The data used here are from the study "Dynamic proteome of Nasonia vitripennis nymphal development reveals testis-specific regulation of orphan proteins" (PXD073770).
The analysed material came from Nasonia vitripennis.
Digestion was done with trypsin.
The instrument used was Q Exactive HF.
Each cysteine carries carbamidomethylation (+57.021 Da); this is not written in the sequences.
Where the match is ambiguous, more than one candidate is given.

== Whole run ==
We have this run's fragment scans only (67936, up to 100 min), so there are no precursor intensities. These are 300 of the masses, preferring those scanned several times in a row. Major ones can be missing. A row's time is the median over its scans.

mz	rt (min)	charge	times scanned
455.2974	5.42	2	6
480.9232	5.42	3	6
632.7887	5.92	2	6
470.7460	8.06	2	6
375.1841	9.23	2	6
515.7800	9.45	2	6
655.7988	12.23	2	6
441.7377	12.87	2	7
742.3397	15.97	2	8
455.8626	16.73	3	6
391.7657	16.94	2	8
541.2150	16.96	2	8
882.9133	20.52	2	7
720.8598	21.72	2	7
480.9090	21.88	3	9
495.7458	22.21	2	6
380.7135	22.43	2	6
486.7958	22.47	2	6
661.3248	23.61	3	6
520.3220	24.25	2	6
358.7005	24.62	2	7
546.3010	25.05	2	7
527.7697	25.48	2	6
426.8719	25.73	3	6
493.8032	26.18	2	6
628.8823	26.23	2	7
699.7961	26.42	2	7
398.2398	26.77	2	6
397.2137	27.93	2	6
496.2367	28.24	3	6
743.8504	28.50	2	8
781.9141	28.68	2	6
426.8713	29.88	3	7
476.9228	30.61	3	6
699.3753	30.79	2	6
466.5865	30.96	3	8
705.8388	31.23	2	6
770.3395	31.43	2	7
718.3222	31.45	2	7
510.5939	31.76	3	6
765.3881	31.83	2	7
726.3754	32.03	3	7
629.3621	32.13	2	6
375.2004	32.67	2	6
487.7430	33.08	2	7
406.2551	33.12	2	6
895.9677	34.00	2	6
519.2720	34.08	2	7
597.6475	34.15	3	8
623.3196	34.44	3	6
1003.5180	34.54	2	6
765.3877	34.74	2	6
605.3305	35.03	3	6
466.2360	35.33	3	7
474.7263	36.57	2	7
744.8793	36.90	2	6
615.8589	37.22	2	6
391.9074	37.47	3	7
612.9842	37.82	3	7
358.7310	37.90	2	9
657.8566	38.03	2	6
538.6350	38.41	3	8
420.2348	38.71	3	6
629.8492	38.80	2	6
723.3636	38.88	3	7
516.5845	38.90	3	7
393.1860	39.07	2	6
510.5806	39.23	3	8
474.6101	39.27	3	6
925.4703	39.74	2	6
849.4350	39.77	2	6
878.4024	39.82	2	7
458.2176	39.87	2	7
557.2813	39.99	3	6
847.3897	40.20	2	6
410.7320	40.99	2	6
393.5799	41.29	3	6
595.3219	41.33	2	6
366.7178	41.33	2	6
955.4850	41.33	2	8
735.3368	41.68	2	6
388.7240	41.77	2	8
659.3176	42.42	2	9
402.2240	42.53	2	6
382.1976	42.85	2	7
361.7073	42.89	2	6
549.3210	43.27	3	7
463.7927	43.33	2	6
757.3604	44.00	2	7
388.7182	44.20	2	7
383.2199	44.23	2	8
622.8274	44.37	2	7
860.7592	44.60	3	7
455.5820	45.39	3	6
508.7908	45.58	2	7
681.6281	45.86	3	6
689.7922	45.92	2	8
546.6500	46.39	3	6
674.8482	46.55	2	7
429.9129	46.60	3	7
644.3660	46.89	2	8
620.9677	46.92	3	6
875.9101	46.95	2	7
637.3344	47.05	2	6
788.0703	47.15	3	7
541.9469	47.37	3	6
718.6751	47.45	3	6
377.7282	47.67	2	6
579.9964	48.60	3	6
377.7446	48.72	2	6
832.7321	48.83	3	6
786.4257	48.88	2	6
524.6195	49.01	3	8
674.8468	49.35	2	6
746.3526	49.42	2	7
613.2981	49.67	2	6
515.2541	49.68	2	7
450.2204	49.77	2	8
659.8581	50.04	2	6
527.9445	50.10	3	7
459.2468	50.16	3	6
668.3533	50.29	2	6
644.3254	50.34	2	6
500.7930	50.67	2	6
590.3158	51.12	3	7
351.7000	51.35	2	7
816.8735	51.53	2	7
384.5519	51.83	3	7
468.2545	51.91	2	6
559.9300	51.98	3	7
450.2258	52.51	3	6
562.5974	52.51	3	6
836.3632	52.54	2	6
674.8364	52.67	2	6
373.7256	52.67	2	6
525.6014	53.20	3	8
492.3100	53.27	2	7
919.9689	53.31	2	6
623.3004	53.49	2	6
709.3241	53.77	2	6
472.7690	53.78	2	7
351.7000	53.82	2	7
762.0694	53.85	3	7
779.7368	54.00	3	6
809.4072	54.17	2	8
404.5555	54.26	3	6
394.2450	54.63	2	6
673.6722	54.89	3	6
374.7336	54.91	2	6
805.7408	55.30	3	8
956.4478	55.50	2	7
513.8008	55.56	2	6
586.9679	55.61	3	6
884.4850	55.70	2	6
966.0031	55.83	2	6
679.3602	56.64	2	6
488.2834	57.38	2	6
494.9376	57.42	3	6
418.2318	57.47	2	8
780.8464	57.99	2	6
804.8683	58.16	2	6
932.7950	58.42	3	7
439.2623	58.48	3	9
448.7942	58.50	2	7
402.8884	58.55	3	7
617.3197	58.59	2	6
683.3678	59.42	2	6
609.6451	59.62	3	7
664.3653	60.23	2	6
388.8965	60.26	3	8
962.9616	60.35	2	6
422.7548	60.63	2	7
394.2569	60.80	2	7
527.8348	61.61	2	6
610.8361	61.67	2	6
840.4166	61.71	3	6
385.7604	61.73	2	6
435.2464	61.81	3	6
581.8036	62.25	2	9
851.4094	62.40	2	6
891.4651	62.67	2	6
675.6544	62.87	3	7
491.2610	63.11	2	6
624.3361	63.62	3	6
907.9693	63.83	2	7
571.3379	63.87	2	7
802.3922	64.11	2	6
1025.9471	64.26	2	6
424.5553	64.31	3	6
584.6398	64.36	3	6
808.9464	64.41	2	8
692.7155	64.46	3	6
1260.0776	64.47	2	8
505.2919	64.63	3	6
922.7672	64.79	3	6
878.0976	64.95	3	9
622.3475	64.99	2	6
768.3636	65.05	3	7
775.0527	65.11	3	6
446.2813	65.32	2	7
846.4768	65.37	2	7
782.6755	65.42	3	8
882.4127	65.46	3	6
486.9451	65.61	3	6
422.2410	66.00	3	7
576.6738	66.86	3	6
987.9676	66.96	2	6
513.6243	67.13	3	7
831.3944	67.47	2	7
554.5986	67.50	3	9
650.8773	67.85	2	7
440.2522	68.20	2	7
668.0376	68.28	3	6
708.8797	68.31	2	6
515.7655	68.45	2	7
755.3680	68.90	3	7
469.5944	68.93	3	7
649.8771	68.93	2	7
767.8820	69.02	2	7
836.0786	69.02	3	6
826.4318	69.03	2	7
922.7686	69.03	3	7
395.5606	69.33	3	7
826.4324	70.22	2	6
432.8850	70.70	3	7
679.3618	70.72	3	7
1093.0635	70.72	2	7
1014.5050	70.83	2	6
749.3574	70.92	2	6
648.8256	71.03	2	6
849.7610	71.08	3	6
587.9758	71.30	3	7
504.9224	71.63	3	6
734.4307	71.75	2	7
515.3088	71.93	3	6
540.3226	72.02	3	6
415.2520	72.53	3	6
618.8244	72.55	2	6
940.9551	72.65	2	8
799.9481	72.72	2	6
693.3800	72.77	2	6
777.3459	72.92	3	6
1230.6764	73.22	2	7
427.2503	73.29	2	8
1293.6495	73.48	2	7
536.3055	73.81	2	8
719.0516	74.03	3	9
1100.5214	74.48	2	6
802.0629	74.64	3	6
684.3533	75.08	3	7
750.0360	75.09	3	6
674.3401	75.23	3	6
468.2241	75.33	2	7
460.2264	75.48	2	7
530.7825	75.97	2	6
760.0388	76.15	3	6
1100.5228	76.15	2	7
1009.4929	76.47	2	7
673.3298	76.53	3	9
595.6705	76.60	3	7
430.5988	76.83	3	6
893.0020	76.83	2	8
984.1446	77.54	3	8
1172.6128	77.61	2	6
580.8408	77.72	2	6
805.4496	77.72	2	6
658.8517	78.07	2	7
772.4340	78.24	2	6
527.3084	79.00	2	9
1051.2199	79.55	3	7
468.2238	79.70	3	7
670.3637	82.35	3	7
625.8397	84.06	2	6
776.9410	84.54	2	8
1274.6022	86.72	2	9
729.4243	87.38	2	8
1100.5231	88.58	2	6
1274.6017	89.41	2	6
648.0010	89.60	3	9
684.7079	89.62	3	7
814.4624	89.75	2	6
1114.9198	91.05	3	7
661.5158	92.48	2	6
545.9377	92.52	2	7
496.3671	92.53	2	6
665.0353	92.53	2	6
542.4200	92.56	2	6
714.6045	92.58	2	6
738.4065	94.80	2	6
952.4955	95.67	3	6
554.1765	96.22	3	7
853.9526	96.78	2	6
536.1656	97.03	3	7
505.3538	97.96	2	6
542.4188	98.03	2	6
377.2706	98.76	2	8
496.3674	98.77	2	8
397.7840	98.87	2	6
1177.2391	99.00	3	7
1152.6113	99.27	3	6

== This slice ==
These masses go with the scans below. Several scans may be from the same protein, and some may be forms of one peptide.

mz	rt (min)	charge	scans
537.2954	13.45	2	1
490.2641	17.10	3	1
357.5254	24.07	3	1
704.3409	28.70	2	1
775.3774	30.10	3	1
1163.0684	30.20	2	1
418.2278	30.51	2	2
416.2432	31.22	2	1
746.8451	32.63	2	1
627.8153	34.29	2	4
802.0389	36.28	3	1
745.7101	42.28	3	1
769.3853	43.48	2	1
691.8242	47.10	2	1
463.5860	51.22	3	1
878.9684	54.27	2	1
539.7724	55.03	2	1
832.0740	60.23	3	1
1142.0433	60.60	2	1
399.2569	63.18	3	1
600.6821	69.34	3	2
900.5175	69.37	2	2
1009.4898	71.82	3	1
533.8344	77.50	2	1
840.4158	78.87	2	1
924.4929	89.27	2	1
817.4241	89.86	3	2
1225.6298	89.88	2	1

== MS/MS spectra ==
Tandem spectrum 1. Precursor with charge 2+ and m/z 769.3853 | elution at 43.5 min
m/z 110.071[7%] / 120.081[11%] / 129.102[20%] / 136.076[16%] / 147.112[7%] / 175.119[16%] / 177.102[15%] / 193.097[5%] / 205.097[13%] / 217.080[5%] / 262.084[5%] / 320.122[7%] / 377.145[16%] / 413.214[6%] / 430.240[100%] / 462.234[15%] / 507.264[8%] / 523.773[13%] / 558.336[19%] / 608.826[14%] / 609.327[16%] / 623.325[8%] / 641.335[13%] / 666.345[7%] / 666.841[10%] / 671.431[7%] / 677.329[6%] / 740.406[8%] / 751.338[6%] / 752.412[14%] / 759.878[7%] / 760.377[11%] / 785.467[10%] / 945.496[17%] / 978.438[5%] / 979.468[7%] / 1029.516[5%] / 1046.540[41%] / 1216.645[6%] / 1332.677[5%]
Peak annotations: no assignments
Sequence: unidentified

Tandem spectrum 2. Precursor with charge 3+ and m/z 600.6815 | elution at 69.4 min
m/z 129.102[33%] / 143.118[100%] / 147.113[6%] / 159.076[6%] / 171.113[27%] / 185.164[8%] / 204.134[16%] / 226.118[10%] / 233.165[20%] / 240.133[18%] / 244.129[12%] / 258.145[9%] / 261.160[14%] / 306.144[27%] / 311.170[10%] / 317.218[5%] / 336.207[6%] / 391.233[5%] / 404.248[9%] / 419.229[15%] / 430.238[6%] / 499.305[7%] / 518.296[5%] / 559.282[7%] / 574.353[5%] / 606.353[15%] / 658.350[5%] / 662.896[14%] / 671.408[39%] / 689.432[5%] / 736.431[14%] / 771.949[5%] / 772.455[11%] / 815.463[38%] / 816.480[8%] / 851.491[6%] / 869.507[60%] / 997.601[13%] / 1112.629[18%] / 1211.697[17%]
Peak annotations: y1 +K (147.113); y2 +G (204.134); y3 +L (317.218); y4 +S (404.248); y6 +GL (574.353); y7 +P (671.408); y7(2+) (336.207); y8 +T (772.455); y9 +P (869.507); y10 +K (997.601); y10(2+) (499.305); y11 +D (1112.629); y12 +V (1211.697); y12(2+) (606.353); y13(2+) +I (662.896); y14(2+) +F (736.431); y15(2+) +A (771.949); y16(2+) +S (815.463); b2 +GI (171.113); b3 +S (258.145); y1-H2O (129.102); y9-H2O (851.491); b3-H2O (240.133); b4-H2O (311.170); a2 (143.118); internal-SA (159.076); internal-FI-CO (233.165); internal-DK (244.129); internal-FI (261.160); internal-SAF (306.144); internal-ISAF (419.229)
Sequence: GISAFIVDKPTPGLSLGK 0.99
From: Short-chain specific acyl-CoA dehydrogenase, mitochondrial (A0A7M6UVL9)

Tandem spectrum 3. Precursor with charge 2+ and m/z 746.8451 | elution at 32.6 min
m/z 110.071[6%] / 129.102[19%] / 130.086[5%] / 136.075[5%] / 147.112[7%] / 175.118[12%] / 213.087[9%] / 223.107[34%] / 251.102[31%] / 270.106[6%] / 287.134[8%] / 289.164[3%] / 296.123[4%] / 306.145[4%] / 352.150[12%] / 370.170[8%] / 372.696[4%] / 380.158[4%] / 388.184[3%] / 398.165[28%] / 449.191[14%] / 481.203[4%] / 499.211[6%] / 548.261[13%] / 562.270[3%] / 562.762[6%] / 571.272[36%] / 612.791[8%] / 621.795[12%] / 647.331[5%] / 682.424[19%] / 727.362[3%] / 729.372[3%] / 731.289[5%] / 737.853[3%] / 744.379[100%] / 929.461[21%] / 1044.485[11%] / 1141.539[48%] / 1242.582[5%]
Peak annotations: y1 +R (175.118); y2 +N (289.164); y3 +C (449.191); y4 +V (548.261); y5 +V (647.331); y6 +P (744.379); y6(2+) (372.696); y8 +GQ (929.461); y10 +PD (1141.539); y10(2+) (571.272); y11 +T (1242.582); y11(2+) (621.795); b2 +SY (251.102); b3 +T (352.150); b10 (1044.485); y6-NH3 (727.362); y10-H2O(2+) (562.270); y10-NH3(2+) (562.762); y11-H2O(2+) (612.791); b7-H2O (731.289); a2 (223.107); internal-PD (213.087); internal-PDG (270.106); internal-PDGQ (398.165); imm Y (136.075)
Sequence: SYTPDGQPVVCNR 0.99
From: Tetraspanin (100121421, A0A7M7INX4)

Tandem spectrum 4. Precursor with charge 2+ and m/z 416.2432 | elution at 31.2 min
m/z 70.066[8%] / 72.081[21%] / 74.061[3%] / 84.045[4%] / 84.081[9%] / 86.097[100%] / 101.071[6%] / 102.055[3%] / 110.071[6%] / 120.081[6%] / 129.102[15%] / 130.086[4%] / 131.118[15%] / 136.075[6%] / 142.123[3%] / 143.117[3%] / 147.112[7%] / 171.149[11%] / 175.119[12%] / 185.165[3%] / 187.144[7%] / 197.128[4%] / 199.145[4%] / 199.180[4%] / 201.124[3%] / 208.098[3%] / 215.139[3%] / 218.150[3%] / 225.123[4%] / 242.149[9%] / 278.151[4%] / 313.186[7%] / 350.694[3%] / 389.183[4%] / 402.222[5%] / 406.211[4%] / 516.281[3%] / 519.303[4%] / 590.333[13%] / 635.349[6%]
Peak annotations: y1 +K (147.112); y2 +M (278.151); y3 +Q (406.211); y5 +AI (590.333); b2 +LQ (242.149); b3 +A (313.186); y1-H2O (129.102); y1-NH3 (130.086); y3-NH3 (389.183); b2-NH3 (225.123); imm Q-NH3 (84.045); imm K-NH3 (84.081); imm L/I (86.097); imm Q (101.071)
Sequence: LQAIQMK 0.99
From: Short-chain specific acyl-CoA dehydrogenase, mitochondrial (A0A7M6UVL9)

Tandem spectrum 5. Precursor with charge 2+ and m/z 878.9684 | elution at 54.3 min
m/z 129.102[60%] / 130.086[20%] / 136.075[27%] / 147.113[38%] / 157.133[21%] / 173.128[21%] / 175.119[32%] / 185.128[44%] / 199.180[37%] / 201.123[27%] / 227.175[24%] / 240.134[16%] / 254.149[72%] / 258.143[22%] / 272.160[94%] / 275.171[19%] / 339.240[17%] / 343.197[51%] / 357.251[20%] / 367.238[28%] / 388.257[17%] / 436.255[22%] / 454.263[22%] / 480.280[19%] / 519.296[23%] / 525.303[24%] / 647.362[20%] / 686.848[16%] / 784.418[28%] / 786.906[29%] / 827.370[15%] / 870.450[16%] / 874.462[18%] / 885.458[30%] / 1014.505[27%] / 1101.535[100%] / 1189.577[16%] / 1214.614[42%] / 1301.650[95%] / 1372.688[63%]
Peak annotations: y1 +K (147.113); y2 +Q (275.171); y3 +L (388.257); y4 +M (519.296); y6 +HQ (784.418); y7 +T (885.458); y8 +E (1014.505); y9 +S (1101.535); y10 +L (1214.614); y11 +S (1301.650); y12 +A (1372.688); y12(2+) (686.848); y14(2+) +SL (786.906); b2 +IA (185.128); b3 +S (272.160); y1-H2O (129.102); y1-NH3 (130.086); y2-NH3 (258.143); b3-H2O (254.149); b4-H2O (367.238); b6-H2O (525.303); a2 (157.133); prec-NH3(2+) (870.450); internal-SL-CO (173.128); internal-SL (201.123); internal-ASLA (343.197)
Sequence: IASLASLSETHQMLQK 0.99
From: Short-chain specific acyl-CoA dehydrogenase, mitochondrial (A0A7M6UVL9)

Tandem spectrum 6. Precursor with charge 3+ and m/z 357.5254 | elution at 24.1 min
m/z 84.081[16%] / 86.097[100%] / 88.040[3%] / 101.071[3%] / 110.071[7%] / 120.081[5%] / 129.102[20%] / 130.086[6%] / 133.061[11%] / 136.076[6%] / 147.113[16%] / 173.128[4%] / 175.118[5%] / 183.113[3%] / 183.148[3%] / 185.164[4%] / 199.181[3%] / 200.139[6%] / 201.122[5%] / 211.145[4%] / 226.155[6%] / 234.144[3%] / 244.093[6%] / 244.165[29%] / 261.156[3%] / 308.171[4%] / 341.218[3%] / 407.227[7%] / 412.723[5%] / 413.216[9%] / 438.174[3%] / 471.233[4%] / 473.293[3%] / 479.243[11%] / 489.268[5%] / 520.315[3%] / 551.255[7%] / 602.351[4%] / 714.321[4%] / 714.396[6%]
Peak annotations: y1 +K (147.113); y2 +P (244.165); y3 +Y (407.227); y4 +L (520.315); y6 +GH (714.396); y8(2+) +DQ (479.243); b5 (551.255); y1-H2O (129.102); y1-NH3 (130.086); y2-H2O (226.155); y7-NH3(2+) (413.216); a2 (201.122); internal-DQ (244.093); internal-GHL (308.171); internal-DQGH (438.174); internal-GHLY (471.233); imm K-NH3 (84.081); imm L/I (86.097); imm D (88.040); imm Q (101.071); imm H (110.071); imm Y (136.076)
Sequence: IDQGHLYPK 0.99
From: Short-chain specific acyl-CoA dehydrogenase, mitochondrial (A0A7M6UVL9)

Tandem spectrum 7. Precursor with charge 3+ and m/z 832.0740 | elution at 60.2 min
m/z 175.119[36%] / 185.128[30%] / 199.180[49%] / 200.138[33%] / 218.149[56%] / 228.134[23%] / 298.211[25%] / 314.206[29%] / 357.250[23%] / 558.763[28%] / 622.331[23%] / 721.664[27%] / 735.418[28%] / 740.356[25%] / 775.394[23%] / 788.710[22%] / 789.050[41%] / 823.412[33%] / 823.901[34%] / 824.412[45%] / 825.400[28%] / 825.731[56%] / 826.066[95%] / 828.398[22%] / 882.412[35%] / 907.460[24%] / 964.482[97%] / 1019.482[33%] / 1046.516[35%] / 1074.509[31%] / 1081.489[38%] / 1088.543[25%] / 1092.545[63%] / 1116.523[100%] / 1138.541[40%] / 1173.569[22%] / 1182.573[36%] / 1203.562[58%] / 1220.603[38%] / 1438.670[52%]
Peak annotations: no assignments
Sequence: unidentified
A peptide near this m/z would explain some peaks: IISMQQGGDLGQVYR (2+), giving y1 (175.119); b3 (314.206); y5 (622.331); y6 (735.418); y8 (907.460); y9 (964.482); y10 (1092.545); y11 (1220.603); y13 (1438.670)

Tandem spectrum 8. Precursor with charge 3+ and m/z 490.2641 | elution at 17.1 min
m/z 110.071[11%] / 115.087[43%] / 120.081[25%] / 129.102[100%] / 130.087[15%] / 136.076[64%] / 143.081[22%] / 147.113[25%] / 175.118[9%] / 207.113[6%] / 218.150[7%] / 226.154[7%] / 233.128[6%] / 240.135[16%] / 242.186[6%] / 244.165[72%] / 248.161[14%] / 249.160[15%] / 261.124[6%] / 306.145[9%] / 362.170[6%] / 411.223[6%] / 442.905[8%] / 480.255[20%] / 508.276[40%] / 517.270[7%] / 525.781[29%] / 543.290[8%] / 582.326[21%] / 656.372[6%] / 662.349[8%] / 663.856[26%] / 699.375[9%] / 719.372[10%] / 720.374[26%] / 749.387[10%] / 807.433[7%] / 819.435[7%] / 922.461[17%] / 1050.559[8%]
Peak annotations: y1 +K (147.113); y2 +T (248.161); y3 +Y (411.223); y4 +P (508.276); y7 +NGK (807.433); y8 +D (922.461); y9 +K (1050.559); y9(2+) (525.781); y10(2+) +L (582.326); y11(2+) +Y (663.856); y11(3+) (442.905); y12(2+) +A (699.375); b2 +AA (143.081); b3 +Y (306.145); b6 +LKD (662.349); y1-H2O (129.102); y1-NH3 (130.087); y9-NH3(2+) (517.270); a2 (115.087); internal-KP (226.154); internal-PY-CO (233.128); internal-LK (242.186); internal-PY (261.124); internal-PYT (362.170); imm Y (136.076)
Sequence: AAYLKDNGKPYTK 0.99
From: Short-chain specific acyl-CoA dehydrogenase, mitochondrial (A0A7M6UVL9)

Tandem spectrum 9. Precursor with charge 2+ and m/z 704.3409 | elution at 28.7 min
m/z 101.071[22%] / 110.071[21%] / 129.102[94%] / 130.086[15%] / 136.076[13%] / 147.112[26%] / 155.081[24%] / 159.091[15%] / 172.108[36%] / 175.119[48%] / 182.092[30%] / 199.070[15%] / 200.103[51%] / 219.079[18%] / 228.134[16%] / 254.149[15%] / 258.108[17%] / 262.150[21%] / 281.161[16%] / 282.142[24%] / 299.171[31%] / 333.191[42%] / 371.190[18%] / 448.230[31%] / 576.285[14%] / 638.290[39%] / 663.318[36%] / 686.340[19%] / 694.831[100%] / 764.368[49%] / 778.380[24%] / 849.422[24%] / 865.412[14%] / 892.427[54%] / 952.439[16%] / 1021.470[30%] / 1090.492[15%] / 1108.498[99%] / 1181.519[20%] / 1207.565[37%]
Peak annotations: y1 +R (175.119); y2 +S (262.150); y3 +W (448.230); y4 +Q (576.285); y5 +S (663.318); y6 +T (764.368); y7 +Q (892.427); y8 +E (1021.470); y9 +S (1108.498); y10 +V (1207.565); b2 +QA (200.103); b3 +V (299.171); y9-H2O (1090.492); b2-H2O (182.092); b3-H2O (281.161); b3-NH3 (282.142); a1 (101.071); a2 (172.108); prec-H2O(2+) (694.831); internal-EQ (258.108); imm W (159.091)
Sequence: QAVSEQTSQWSR as its M+1 isotope 0.99
From: 1-phosphatidylinositol 4,5-bisphosphate phosphodiesterase (A0A7M7H665)

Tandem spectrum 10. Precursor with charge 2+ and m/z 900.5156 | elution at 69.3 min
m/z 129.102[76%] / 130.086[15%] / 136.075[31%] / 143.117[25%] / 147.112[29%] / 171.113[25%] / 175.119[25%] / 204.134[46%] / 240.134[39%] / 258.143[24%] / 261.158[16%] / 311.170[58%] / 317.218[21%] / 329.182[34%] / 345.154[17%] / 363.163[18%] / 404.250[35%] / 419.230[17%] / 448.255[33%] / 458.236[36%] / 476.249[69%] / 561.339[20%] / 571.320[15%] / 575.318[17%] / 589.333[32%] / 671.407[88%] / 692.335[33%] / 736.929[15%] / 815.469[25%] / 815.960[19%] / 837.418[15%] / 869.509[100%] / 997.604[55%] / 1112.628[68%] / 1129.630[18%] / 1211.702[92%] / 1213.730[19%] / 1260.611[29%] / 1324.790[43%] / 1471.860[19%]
The same neutral mass as scan 2, at another charge and at about the same time. Recurring here: scan 2's y3, y4, y7, y9, y10, y11, y12 and y16(2+).
Peak annotations: y1 +K (147.112); y2 +G (204.134); y3 +L (317.218); y4 +S (404.250); y7 +PGL (671.407); y9 +PT (869.509); y10 +K (997.604); y11 +D (1112.628); y12 +V (1211.702); y13 +I (1324.790); y14 +F (1471.860); y16(2+) +SA (815.469); b2 +GI (171.113); b3 +S (258.143); b4 +A (329.182); b5 +F (476.249); b6 +I (589.333); b11 (1129.630); y1-H2O (129.102); y1-NH3 (130.086); b3-H2O (240.134); b4-H2O (311.170); b5-H2O (458.236); b6-H2O (571.320); a2 (143.117); a5 (448.255); a6 (561.339); internal-FI (261.158); internal-ISAF (419.230)
Sequence: GISAFIVDKPTPGLSLGK 0.99
From: Short-chain specific acyl-CoA dehydrogenase, mitochondrial (A0A7M6UVL9)

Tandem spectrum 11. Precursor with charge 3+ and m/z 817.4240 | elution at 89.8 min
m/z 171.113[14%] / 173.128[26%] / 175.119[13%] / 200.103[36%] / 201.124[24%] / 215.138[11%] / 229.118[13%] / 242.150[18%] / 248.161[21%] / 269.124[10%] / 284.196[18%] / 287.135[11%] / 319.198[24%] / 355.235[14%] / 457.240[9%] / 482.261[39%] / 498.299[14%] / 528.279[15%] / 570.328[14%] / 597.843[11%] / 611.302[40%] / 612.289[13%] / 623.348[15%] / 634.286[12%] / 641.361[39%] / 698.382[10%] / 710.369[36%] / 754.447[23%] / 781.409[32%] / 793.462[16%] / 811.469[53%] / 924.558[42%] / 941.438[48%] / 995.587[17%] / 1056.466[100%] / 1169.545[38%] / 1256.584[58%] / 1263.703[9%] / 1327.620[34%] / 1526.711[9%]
Peak annotations: y2 +TK (248.161); y3 +A (319.198); y4 +Y (482.261); y5 +E (611.302); y6 +V (710.369); y7 +A (781.409); y8 +C (941.438); y9 +D (1056.466); y10 +L (1169.545); y11 +S (1256.584); y12 +A (1327.620); y14 +AQ (1526.711); b2 +IG (171.113); b3 +I (284.196); b4 +A (355.235); b6 +SQ (570.328); b7 +A (641.361); b8 +L (754.447); b9 +G (811.469); b10 +I (924.558); b11 +A (995.587); b7-H2O (623.348); b9-H2O (793.462); b14-H2O (1263.703); internal-SL-CO (173.128); internal-QA (200.103); internal-SL (201.124); internal-LD (229.118); internal-GIA (242.150); internal-ASQ-H2O (269.124); internal-ASQ (287.135)
Sequence: IGIASQALGIAQASLDCAVEYATK 0.99
From: Short-chain specific acyl-CoA dehydrogenase, mitochondrial (A0A7M6UVL9)

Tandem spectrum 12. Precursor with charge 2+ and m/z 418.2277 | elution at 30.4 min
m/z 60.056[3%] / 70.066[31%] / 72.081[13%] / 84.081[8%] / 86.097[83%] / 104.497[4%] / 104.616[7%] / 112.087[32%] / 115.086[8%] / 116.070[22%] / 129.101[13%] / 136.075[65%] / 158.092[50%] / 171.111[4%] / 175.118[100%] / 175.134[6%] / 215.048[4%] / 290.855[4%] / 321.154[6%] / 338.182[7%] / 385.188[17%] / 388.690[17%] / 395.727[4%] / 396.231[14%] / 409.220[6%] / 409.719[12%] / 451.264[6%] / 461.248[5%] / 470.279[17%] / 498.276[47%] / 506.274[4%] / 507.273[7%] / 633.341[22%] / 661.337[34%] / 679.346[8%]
Peak annotations: no assignments
Sequence: unknown

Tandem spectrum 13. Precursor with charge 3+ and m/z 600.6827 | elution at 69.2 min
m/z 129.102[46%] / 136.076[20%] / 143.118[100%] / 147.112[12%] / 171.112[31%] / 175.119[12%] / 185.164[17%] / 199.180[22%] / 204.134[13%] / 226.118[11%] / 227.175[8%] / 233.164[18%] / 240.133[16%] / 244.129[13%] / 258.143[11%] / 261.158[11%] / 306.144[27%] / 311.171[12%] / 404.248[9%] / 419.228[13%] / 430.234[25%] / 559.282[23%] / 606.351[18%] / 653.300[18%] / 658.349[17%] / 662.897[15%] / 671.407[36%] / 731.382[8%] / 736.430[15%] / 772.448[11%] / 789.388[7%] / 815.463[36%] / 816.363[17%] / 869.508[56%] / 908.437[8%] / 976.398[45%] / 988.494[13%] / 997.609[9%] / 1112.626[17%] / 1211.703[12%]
The same precursor as scan 2 and at about the same time. Shared peaks include that scan's y9, y10, y11, y12, y12(2+), y13(2+), y14(2+) and y16(2+).
Peak annotations: y1 +K (147.112); y2 +G (204.134); y4 +SL (404.248); y7 +PGL (671.407); y8 +T (772.448); y9 +P (869.508); y10 +K (997.609); y11 +D (1112.626); y12 +V (1211.703); y12(2+) (606.351); y13(2+) +I (662.897); y14(2+) +F (736.430); y16(2+) +SA (815.463); b2 +GI (171.112); b3 +S (258.143); y1-H2O (129.102); b3-H2O (240.133); b4-H2O (311.171); a2 (143.118); internal-FI-CO (233.164); internal-DK (244.129); internal-FI (261.158); internal-SAF (306.144); internal-ISAF (419.228)
Sequence: GISAFIVDKPTPGLSLGK 0.99
From: Short-chain specific acyl-CoA dehydrogenase, mitochondrial (A0A7M6UVL9)

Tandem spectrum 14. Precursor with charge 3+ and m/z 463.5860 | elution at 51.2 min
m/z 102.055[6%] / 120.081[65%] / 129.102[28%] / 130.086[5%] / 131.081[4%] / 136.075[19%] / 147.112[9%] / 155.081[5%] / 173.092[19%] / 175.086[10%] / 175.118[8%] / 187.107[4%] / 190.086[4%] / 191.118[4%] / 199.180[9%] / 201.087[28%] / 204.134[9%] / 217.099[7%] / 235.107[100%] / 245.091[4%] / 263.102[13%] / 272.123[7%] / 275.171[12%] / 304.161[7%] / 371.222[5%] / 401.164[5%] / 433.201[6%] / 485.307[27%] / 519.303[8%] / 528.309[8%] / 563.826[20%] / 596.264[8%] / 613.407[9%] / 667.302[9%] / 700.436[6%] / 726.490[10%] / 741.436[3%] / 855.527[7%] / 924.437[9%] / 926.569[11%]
Peak annotations: y1 +K (147.112); y2 +G (204.134); y3 +A (275.171); y5 +PI (485.307); y6 +K (613.407); y7 +L (726.490); y8 +E (855.527); y9 +A (926.569); y10(2+) +E (528.309); y11(2+) +A (563.826); b2 +DF (263.102); y1-H2O (129.102); y1-NH3 (130.086); y2-NH3 (187.107); y10-H2O(2+) (519.303); b2-H2O (245.091); a2 (235.107); internal-AE-CO (173.092); internal-AE (201.087); internal-AEA (272.123); internal-AEAE (401.164); imm E (102.055); imm F (120.081)
Sequence: DFAEAELKPIAGK 0.99
From: Short-chain specific acyl-CoA dehydrogenase, mitochondrial (A0A7M6UVL9)

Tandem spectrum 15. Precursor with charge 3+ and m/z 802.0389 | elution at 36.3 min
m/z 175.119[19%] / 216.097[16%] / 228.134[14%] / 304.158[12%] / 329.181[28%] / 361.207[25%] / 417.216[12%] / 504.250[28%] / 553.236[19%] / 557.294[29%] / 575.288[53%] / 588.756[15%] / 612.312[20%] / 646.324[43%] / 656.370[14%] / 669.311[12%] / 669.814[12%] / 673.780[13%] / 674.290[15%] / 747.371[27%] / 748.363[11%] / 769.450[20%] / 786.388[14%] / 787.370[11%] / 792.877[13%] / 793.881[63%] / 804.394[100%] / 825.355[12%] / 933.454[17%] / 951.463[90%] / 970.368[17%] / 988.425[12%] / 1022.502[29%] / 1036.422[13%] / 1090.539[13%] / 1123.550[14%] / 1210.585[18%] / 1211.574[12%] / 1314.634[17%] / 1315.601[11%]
Peak annotations: y1 +R (175.119); y3 +NQ (417.216); y4 +S (504.250); y5 +A (575.288); y6 +A (646.324); y7 +T (747.371); y8 +G (804.394); y9 +F (951.463); y10 +A (1022.502); y11 +T (1123.550); y12 +S (1210.585); y8-H2O (786.388); y8-NH3 (787.370); y9-H2O (933.454); b7-H3PO4 (612.312); b11-H2O(2+) (553.236); b12-H2O(2+) (588.756); internal-QS (216.097)
Sequence: KGSAANT(ph)PTQSASTAFGTAASNQR 0.60; or KGS(ph)AANTPTQSASTAFGTAASNQR 0.15; or KGSAANTPTQS(ph)ASTAFGTAASNQR 0.05
From: ENTH domain-containing protein (A0A7M7Q6M8)

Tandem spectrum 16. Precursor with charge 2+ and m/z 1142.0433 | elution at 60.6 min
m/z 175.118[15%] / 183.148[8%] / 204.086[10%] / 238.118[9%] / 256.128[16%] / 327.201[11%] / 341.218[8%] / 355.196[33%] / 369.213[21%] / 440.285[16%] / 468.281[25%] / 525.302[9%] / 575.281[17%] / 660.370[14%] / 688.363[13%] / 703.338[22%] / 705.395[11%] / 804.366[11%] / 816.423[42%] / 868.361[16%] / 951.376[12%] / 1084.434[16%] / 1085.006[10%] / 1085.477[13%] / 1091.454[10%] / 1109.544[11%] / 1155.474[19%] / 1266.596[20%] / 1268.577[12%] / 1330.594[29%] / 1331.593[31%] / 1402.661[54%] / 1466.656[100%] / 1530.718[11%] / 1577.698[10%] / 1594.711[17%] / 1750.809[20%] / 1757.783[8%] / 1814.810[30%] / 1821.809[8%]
Peak annotations: no assignments
Sequence: not identified
A peptide near this m/z would explain some peaks: IPSAVGYQPTLATDM(ox)GTMQER (2+), giving y1 (175.118); b4 (369.213); b5 (468.281); b6 (525.302); b7 (688.363); b8 (816.423); y7 (868.361); y9 (1084.434); y10 (1155.474); y13 (1466.656); y14 (1594.711); y15 (1757.783); y16 (1814.810)

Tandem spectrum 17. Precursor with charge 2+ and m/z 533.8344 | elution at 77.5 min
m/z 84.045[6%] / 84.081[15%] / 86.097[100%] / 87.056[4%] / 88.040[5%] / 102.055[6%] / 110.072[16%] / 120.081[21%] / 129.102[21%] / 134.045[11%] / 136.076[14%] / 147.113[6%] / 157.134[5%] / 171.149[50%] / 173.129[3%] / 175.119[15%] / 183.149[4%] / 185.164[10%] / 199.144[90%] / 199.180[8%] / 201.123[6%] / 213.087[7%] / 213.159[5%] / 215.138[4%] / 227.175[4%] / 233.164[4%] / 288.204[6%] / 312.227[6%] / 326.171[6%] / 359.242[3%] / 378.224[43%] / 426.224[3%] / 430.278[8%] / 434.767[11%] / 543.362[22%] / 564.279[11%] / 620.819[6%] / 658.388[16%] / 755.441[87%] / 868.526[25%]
Peak annotations: y1 +R (175.119); y2 +L (288.204); y3 +A (359.242); y4 +A (430.278); y5 +L (543.362); y6 +D (658.388); y7 +P (755.441); y7(2+) (378.224); y8 +L (868.526); y8(2+) (434.767); b2 +VV (199.144); b3 +L (312.227); a2 (171.149); internal-VL-CO (185.164); internal-PD (213.087); internal-VL (213.159); internal-LPD (326.171); imm L/I (86.097); imm D (88.040)
Sequence: VVLPDLAALR 0.99
From: 1-phosphatidylinositol 4,5-bisphosphate phosphodiesterase (A0A7M7H665)

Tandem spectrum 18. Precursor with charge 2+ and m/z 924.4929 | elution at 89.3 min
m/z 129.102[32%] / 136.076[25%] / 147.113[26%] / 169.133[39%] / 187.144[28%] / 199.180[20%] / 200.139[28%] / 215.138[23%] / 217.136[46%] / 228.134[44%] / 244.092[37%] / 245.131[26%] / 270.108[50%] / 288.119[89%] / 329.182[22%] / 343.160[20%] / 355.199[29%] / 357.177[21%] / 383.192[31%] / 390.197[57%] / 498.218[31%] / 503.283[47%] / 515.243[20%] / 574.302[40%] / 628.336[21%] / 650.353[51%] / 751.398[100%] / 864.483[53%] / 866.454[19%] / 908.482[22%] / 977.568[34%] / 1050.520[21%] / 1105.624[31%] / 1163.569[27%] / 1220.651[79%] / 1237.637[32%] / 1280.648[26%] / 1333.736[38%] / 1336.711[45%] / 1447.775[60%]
Peak annotations: y1 +K (147.113); y3 +NE (390.197); y4 +L (503.283); y5 +F (650.353); y6 +T (751.398); y7 +I (864.483); y8 +L (977.568); y9 +Q (1105.624); y10 +D (1220.651); y11 +L (1333.736); y12 +N (1447.775); b3 +ADT (288.119); b5 +IN (515.243); b6 +L (628.336); y1-H2O (129.102); b3-H2O (270.108); b4-H2O (383.192); b5-NH3 (498.218); internal-TI-CO (187.144); internal-IN-CO (200.139); internal-TI (215.138); internal-IN (228.134); internal-DQ (244.092); internal-TIN (329.182); internal-NLD (343.160); internal-LDQ (357.177)
Sequence: ADTINLDQLITFLNEK 0.99
From: 1-phosphatidylinositol 4,5-bisphosphate phosphodiesterase (A0A7M7H665)

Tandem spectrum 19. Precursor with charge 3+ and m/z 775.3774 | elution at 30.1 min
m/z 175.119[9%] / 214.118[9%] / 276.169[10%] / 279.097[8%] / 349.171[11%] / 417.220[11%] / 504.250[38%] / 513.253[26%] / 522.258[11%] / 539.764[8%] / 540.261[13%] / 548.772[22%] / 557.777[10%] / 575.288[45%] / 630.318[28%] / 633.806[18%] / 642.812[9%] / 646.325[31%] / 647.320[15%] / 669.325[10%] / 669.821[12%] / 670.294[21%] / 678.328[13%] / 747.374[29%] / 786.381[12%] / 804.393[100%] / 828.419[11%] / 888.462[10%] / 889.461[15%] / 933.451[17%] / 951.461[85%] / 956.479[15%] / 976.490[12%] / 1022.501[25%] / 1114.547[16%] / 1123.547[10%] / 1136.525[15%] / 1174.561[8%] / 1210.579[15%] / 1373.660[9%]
Peak annotations: y1 +R (175.119); y3 +NQ (417.220); y4 +S (504.250); y5 +A (575.288); y6 +A (646.325); y7 +T (747.374); y8 +G (804.393); y9 +F (951.461); y10 +A (1022.501); y11 +T (1123.547); y12 +S (1210.579); b7 (630.318); b9 +PT (828.419); b10 +Q (956.479); b11(2+) +S (522.258); b12 +A (1114.547); b12(2+) (557.777); b15 +STA (1373.660); y8-H2O (786.381); y9-H2O (933.451); b11-H2O(2+) (513.253); b12-H2O(2+) (548.772); b14-H2O(2+) (642.812); b15-H2O(2+) (678.328)
Sequence: KGSAANTPTQSASTAFGTAASNQR 0.99
From: ENTH domain-containing protein (A0A7M7Q6M8)

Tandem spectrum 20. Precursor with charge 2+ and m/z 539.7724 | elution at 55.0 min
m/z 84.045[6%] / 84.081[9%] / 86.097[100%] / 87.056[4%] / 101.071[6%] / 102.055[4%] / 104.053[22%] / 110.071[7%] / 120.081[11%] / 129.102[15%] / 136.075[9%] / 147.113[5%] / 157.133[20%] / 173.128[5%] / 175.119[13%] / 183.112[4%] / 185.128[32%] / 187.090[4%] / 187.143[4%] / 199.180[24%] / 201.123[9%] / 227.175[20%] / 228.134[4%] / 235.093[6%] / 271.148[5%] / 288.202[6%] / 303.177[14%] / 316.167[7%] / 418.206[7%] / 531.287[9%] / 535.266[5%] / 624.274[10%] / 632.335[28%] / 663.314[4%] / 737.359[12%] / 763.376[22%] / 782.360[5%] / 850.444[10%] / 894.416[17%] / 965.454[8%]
Peak annotations: y1 +R (175.119); y3 +AG (303.177); y4 +D (418.206); y5 +L (531.287); y6 +T (632.335); y7 +M (763.376); y8 +M (894.416); y9 +A (965.454); b2 +IA (185.128); b3 +M (316.167); a2 (157.133); imm L/I (86.097); imm M (104.053)
Sequence: IAMMTLDAGR 0.99
From: Short-chain specific acyl-CoA dehydrogenase, mitochondrial (A0A7M6UVL9)

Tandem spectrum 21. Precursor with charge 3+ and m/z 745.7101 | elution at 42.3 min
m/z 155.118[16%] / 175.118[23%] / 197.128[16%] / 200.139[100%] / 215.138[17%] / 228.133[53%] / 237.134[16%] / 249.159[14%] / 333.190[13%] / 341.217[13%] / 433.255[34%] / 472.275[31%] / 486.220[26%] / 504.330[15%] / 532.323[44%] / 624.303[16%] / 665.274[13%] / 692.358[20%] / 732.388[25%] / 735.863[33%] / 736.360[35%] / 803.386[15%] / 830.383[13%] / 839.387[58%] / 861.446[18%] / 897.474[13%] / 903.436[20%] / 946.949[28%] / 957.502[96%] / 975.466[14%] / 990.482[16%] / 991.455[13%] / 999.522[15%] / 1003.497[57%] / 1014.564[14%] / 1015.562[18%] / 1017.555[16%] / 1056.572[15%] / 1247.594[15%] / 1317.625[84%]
Peak annotations: b4 (341.217); b8 (861.446); y2-H2O (200.139); y13-H2O(2+) (736.360)
Sequence: ALGVEYIDQNTNTVQYAHAK 0.35; or YERIDGNITGTQRQEAIDR 0.10
From: Glucose-methanol-choline oxidoreductase N-terminal domain-containing protein (A0A7M7QIB9), if the peptide is right

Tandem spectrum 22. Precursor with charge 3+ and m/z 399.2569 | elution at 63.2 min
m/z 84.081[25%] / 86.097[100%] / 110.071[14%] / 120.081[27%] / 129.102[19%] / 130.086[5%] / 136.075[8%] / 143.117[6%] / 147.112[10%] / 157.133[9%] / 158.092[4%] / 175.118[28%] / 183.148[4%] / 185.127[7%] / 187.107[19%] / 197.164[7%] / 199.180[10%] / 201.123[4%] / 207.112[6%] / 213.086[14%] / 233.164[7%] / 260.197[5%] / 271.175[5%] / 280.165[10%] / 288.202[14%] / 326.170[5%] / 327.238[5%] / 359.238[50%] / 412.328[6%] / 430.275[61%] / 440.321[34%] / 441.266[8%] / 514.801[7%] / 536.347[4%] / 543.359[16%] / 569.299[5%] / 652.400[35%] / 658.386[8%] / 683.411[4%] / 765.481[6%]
Peak annotations: y1 +R (175.118); y2 +L (288.202); y3 +A (359.238); y4 +A (430.275); y5 +L (543.359); y6 +D (658.386); b3 +KVV (327.238); b4 +L (440.321); b6 +PD (652.400); b7 +L (765.481); y1-NH3 (158.092); y2-NH3 (271.175); a4 (412.328); internal-LA-CO (157.133); internal-LA (185.127); internal-PD (213.086); internal-LPD (326.170); imm K-NH3 (84.081); imm L/I (86.097)
Sequence: KVVLPDLAALR as its M+1 isotope 0.99
From: 1-phosphatidylinositol 4,5-bisphosphate phosphodiesterase (A0A7M7H665)

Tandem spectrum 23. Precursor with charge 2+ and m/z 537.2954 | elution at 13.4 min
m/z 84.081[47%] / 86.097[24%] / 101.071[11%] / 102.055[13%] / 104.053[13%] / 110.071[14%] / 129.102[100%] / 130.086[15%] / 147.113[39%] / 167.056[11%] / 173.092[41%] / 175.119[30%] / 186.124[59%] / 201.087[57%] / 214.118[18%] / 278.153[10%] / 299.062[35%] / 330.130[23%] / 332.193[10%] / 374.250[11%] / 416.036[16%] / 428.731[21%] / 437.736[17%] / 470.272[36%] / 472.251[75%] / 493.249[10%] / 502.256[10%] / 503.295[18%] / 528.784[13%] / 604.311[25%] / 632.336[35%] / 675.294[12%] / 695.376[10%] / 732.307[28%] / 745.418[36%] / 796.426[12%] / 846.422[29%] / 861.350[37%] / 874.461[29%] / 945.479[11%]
Peak annotations: y1 +R (175.119); y7 (846.422); y8 +V (945.479); prec-NH3(2+) (528.784); imm K-NH3 (84.081); imm Q (101.071); imm M (104.053)
Sequence: KVAQMVQNR 0.55; or VVRDPQTMK 0.20
From: 1-phosphatidylinositol 4,5-bisphosphate phosphodiesterase (A0A7M7H665), if the peptide is right
Likely interfering peptide: AEELEEAKR (2+), giving b2 (201.087); b3 (330.130); y3 (374.250); y4 (503.295); y5 (632.336); y6 (745.418); y7 (874.461)

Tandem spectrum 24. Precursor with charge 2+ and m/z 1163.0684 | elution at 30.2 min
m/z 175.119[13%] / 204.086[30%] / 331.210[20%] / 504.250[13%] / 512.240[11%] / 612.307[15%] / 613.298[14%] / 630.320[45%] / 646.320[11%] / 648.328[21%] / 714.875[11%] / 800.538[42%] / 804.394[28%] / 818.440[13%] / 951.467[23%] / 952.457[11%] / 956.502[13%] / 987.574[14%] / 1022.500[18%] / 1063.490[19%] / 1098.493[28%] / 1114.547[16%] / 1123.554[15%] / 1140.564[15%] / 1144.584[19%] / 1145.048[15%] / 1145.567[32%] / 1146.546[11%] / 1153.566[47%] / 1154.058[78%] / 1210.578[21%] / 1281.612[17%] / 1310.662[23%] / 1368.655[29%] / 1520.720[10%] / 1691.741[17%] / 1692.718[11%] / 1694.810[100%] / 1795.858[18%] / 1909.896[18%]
Peak annotations: y1 +R (175.119); y4 +SNQ (504.250); y6 +AA (646.320); y8 +GT (804.394); y9 +F (951.467); y10 +A (1022.500); y11 +T (1123.554); y12 +S (1210.578); y13 +A (1281.612); y14 +S (1368.655); y17 +PTQ (1694.810); y18 +T (1795.858); y19 +N (1909.896); b7 (630.320); b12 (1114.547); b16 (1520.720); b6-NH3 (512.240); b7-H2O (612.307); b7-NH3 (613.298); prec-H2O(2+) (1153.566); prec-NH3(2+) (1154.058)
Sequence: KGSAANTPTQSASTAFGTAASNQR as its M+1 isotope 0.99
From: ENTH domain-containing protein (A0A7M7Q6M8)

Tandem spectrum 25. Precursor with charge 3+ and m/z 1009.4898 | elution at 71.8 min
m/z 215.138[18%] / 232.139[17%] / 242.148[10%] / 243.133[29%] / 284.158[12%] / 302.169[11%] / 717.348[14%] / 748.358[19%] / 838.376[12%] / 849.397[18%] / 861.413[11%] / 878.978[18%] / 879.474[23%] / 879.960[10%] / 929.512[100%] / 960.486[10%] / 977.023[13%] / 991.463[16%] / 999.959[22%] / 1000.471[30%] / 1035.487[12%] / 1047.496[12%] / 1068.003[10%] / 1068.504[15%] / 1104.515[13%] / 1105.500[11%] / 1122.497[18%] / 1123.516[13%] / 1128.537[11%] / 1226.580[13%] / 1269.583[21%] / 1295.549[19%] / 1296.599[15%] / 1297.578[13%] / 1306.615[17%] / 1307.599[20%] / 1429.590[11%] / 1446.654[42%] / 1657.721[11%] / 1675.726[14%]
Peak annotations: y8 (861.413); y9 +V (960.486); y19(2+) (1104.515); b3 +SLT (302.169); y23-NH3(2+) (1297.578); b3-H2O (284.158)
Sequence: SLTICSGVDYTNINYQHVVCPDAVTAK as its M+1 isotope 0.20; or SLTICSGVDYTN(deam)INYQHVVCPDAVTAK 0.20; or SLTICSGVDYTNIN(deam)YQHVVCPDAVTAK 0.15; or SLTICSGVDYTNINYQ(deam)HVVCPDAVTAK 0.05
From: 1-phosphatidylinositol 4,5-bisphosphate phosphodiesterase (A0A7M7H665), if the peptide is right

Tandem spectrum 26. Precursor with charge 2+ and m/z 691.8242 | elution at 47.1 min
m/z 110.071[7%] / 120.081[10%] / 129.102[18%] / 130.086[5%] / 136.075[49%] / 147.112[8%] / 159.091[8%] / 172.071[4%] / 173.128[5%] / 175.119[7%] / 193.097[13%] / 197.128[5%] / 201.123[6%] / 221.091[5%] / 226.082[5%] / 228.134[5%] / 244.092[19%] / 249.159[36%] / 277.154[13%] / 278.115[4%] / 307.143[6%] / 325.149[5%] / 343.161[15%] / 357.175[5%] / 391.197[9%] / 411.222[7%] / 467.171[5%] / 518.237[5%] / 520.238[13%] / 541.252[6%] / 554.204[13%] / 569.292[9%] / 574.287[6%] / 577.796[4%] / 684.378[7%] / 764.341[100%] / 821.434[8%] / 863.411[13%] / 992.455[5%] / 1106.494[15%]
Peak annotations: y1 +K (147.112); y2 +C (307.143); y3 +C (467.171); y4 +S (554.204); y6 +PL (764.341); y7 +V (863.411); y8 +E (992.455); y9 +N (1106.494); b2 +YL (277.154); b3 +N (391.197); b4 +E (520.238); y1-H2O (129.102); y1-NH3 (130.086); a2 (249.159); internal-LS-CO (173.128); internal-VP (197.128); internal-LS (201.123); internal-NE-H2O (226.082); internal-LN (228.134); internal-NE (244.092); internal-NEV-H2O (325.149); internal-NEV (343.161); internal-LNE (357.175); imm Y (136.075)
Sequence: YLNEVPLSCCK 0.99
From: Tetraspanin (100121421, A0A7M7INX4)

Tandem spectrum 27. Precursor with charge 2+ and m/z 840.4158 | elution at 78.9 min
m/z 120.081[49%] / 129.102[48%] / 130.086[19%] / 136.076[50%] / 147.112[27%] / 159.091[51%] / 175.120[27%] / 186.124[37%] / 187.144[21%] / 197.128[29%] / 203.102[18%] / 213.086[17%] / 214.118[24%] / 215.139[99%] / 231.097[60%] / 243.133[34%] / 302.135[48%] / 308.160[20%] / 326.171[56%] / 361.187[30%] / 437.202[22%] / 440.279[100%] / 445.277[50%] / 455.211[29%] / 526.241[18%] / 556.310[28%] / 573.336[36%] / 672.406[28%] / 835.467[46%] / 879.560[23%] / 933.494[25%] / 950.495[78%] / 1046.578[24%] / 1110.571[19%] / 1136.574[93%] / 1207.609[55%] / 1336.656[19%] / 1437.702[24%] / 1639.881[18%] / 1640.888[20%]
Peak annotations: y1 +K (147.112); y4 +GQL (445.277); y5 +Q (573.336); y6 +V (672.406); y7 +Y (835.467); y8 +D (950.495); y9 +W (1136.574); y10 +A (1207.609); y11 +E (1336.656); y12 +T (1437.702); b2 +EI (243.133); y1-H2O (129.102); y1-NH3 (130.086); y5-NH3 (556.310); b3-H2O (326.171); b4-H2O (455.211); a2 (215.139); internal-TE-CO (203.102); internal-TE-H2O (213.086); internal-TE (231.097); internal-TEA (302.135); imm Y (136.076); imm W (159.091)
Sequence: EITEAWDYVQGQLK 0.99
From: Tetraspanin (100121421, A0A7M7INX4)

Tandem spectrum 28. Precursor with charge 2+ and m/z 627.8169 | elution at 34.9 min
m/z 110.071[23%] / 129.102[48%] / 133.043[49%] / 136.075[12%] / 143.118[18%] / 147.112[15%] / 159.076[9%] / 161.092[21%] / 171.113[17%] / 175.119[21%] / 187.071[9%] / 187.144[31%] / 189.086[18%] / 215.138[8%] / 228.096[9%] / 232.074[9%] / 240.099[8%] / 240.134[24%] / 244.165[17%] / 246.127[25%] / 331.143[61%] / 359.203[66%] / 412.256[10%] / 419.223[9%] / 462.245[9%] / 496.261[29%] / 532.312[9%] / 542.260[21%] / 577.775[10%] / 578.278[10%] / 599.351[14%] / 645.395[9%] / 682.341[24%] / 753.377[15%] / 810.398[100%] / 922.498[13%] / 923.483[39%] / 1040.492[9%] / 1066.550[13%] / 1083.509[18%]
Peak annotations: y1 +K (147.112); y4 +NGT (419.223); y5 +L (532.312); y6 +L (645.395); y9 +GGY (922.498); y11 +GS (1066.550); b2 +TS (189.086); y1-H2O (129.102); y10-H2O(2+) (496.261); b3-H2O (228.096); a2 (161.092); imm Y (136.075)
Sequence: TSGSGGYLLNGTK 0.95
From: Short-chain specific acyl-CoA dehydrogenase, mitochondrial (A0A7M6UVL9)
Likely interfering peptide: VACIGAWHPSR (2+), giving b2 (171.113); y1 (175.119); b3 (331.143); y3 (359.203); y5 (682.341); y6 (753.377); y7 (810.398); y8 (923.483); y9 (1083.509)

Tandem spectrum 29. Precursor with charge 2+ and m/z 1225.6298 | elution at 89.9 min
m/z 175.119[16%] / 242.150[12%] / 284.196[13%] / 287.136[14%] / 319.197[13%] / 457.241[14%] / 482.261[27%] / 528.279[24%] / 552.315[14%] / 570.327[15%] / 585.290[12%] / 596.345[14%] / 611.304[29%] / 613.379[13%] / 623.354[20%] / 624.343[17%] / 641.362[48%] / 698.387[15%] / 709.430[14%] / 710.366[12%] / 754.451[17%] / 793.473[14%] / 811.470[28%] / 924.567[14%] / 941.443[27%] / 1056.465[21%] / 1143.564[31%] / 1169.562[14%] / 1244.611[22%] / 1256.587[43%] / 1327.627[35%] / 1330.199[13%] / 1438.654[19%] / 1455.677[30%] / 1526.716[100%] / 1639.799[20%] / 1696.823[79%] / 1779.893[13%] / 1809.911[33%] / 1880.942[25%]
Same neutral mass as scan 11, in a different charge state and at about the same time. Shared peaks include that scan's y5, y6, y8, y9, y10, y11, y12 and y14.
Peak annotations: y3 +ATK (319.197); y4 +Y (482.261); y5 +E (611.304); y6 +V (710.366); y8 +CA (941.443); y9 +D (1056.465); y10 +L (1169.562); y11 +S (1256.587); y12 +A (1327.627); y13 +Q (1455.677); y14 +A (1526.716); y15 +I (1639.799); y16 +G (1696.823); y17 +L (1809.911); y18 +A (1880.942); b3 +IGI (284.196); b6 +ASQ (570.327); b7 +A (641.362); b8 +L (754.451); b9 +G (811.470); y13-NH3 (1438.654); b6-H2O (552.315); b7-H2O (623.354); b7-NH3 (624.343); internal-GIA (242.150); internal-ASQ (287.136)
Sequence: IGIASQALGIAQASLDCAVEYATK 0.99
From: Short-chain specific acyl-CoA dehydrogenase, mitochondrial (A0A7M6UVL9)

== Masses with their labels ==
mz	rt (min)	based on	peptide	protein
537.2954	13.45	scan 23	KVAQMVQNR (uncertain)	1-phosphatidylinositol 4,5-bisphosphate phosphodiesterase (A0A7M7H665), if the peptide is right
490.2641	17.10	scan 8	AAYLKDNGKPYTK	Short-chain specific acyl-CoA dehydrogenase, mitochondrial (A0A7M6UVL9)
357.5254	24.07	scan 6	IDQGHLYPK	Short-chain specific acyl-CoA dehydrogenase, mitochondrial (A0A7M6UVL9)
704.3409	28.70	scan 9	QAVSEQTSQWSR as its M+1 isotope	1-phosphatidylinositol 4,5-bisphosphate phosphodiesterase (A0A7M7H665)
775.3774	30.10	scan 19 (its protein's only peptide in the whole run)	KGSAANTPTQSASTAFGTAASNQR	ENTH domain-containing protein (A0A7M7Q6M8) (rests on one peptide)
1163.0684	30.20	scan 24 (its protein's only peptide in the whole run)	KGSAANTPTQSASTAFGTAASNQR as its M+1 isotope	ENTH domain-containing protein (A0A7M7Q6M8) (rests on one peptide)
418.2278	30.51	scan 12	unknown	-
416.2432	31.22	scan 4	LQAIQMK	Short-chain specific acyl-CoA dehydrogenase, mitochondrial (A0A7M6UVL9)
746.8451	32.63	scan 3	SYTPDGQPVVCNR	Tetraspanin (A0A7M7INX4)
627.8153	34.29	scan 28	TSGSGGYLLNGTK	Short-chain specific acyl-CoA dehydrogenase, mitochondrial (A0A7M6UVL9)
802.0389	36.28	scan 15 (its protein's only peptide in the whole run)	KGSAANT(ph)PTQSASTAFGTAASNQR (site uncertain)	ENTH domain-containing protein (A0A7M7Q6M8) (rests on one peptide)
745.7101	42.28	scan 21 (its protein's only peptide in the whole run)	ALGVEYIDQNTNTVQYAHAK (only a guess)	Glucose-methanol-choline oxidoreductase N-terminal domain-containing protein (A0A7M7QIB9), if the peptide is right (rests on one peptide)
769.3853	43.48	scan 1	unknown	-
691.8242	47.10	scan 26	YLNEVPLSCCK	Tetraspanin (A0A7M7INX4)
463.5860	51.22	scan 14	DFAEAELKPIAGK	Short-chain specific acyl-CoA dehydrogenase, mitochondrial (A0A7M6UVL9)
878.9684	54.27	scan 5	IASLASLSETHQMLQK	Short-chain specific acyl-CoA dehydrogenase, mitochondrial (A0A7M6UVL9)
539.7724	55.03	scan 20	IAMMTLDAGR	Short-chain specific acyl-CoA dehydrogenase, mitochondrial (A0A7M6UVL9)
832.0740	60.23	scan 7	unknown	-
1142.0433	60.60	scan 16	unknown	-
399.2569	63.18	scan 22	KVVLPDLAALR as its M+1 isotope	1-phosphatidylinositol 4,5-bisphosphate phosphodiesterase (A0A7M7H665)
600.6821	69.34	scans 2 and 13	GISAFIVDKPTPGLSLGK	Short-chain specific acyl-CoA dehydrogenase, mitochondrial (A0A7M6UVL9)
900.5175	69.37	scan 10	GISAFIVDKPTPGLSLGK	Short-chain specific acyl-CoA dehydrogenase, mitochondrial (A0A7M6UVL9)
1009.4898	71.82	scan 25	SLTICSGVDYTNINYQHVVCPDAVTAK as its M+1 isotope (only a guess)	1-phosphatidylinositol 4,5-bisphosphate phosphodiesterase (A0A7M7H665), if the peptide is right
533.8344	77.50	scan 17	VVLPDLAALR	1-phosphatidylinositol 4,5-bisphosphate phosphodiesterase (A0A7M7H665)
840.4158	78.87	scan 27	EITEAWDYVQGQLK	Tetraspanin (A0A7M7INX4)
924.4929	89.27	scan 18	ADTINLDQLITFLNEK	1-phosphatidylinositol 4,5-bisphosphate phosphodiesterase (A0A7M7H665)
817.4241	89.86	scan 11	IGIASQALGIAQASLDCAVEYATK	Short-chain specific acyl-CoA dehydrogenase, mitochondrial (A0A7M6UVL9)
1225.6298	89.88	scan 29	IGIASQALGIAQASLDCAVEYATK	Short-chain specific acyl-CoA dehydrogenase, mitochondrial (A0A7M6UVL9)

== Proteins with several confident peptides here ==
- Scans 2, 4, 5, 6, 8, 10, 11, 13, 14, 20, 28 and 29: 9 peptides of Short-chain specific acyl-CoA dehydrogenase, mitochondrial (A0A7M6UVL9). These scans cover residues 17-32, 36-57, 161-173, 199-216, 253-286, 297-303 and 321-333 of its 402 residues.
- Scans 3, 26 and 27: 3 peptides of Tetraspanin (100121421, A0A7M7INX4). These scans cover residues 137-150 and 163-186 of its 242 residues.
- Scans 9, 17, 18 and 22: 4 peptides of 1-phosphatidylinositol 4,5-bisphosphate phosphodiesterase (A0A7M7H665). These scans cover residues 234-249, 748-758 and 945-956 of its 1105 residues. Scans 23 and 25 may belong here too.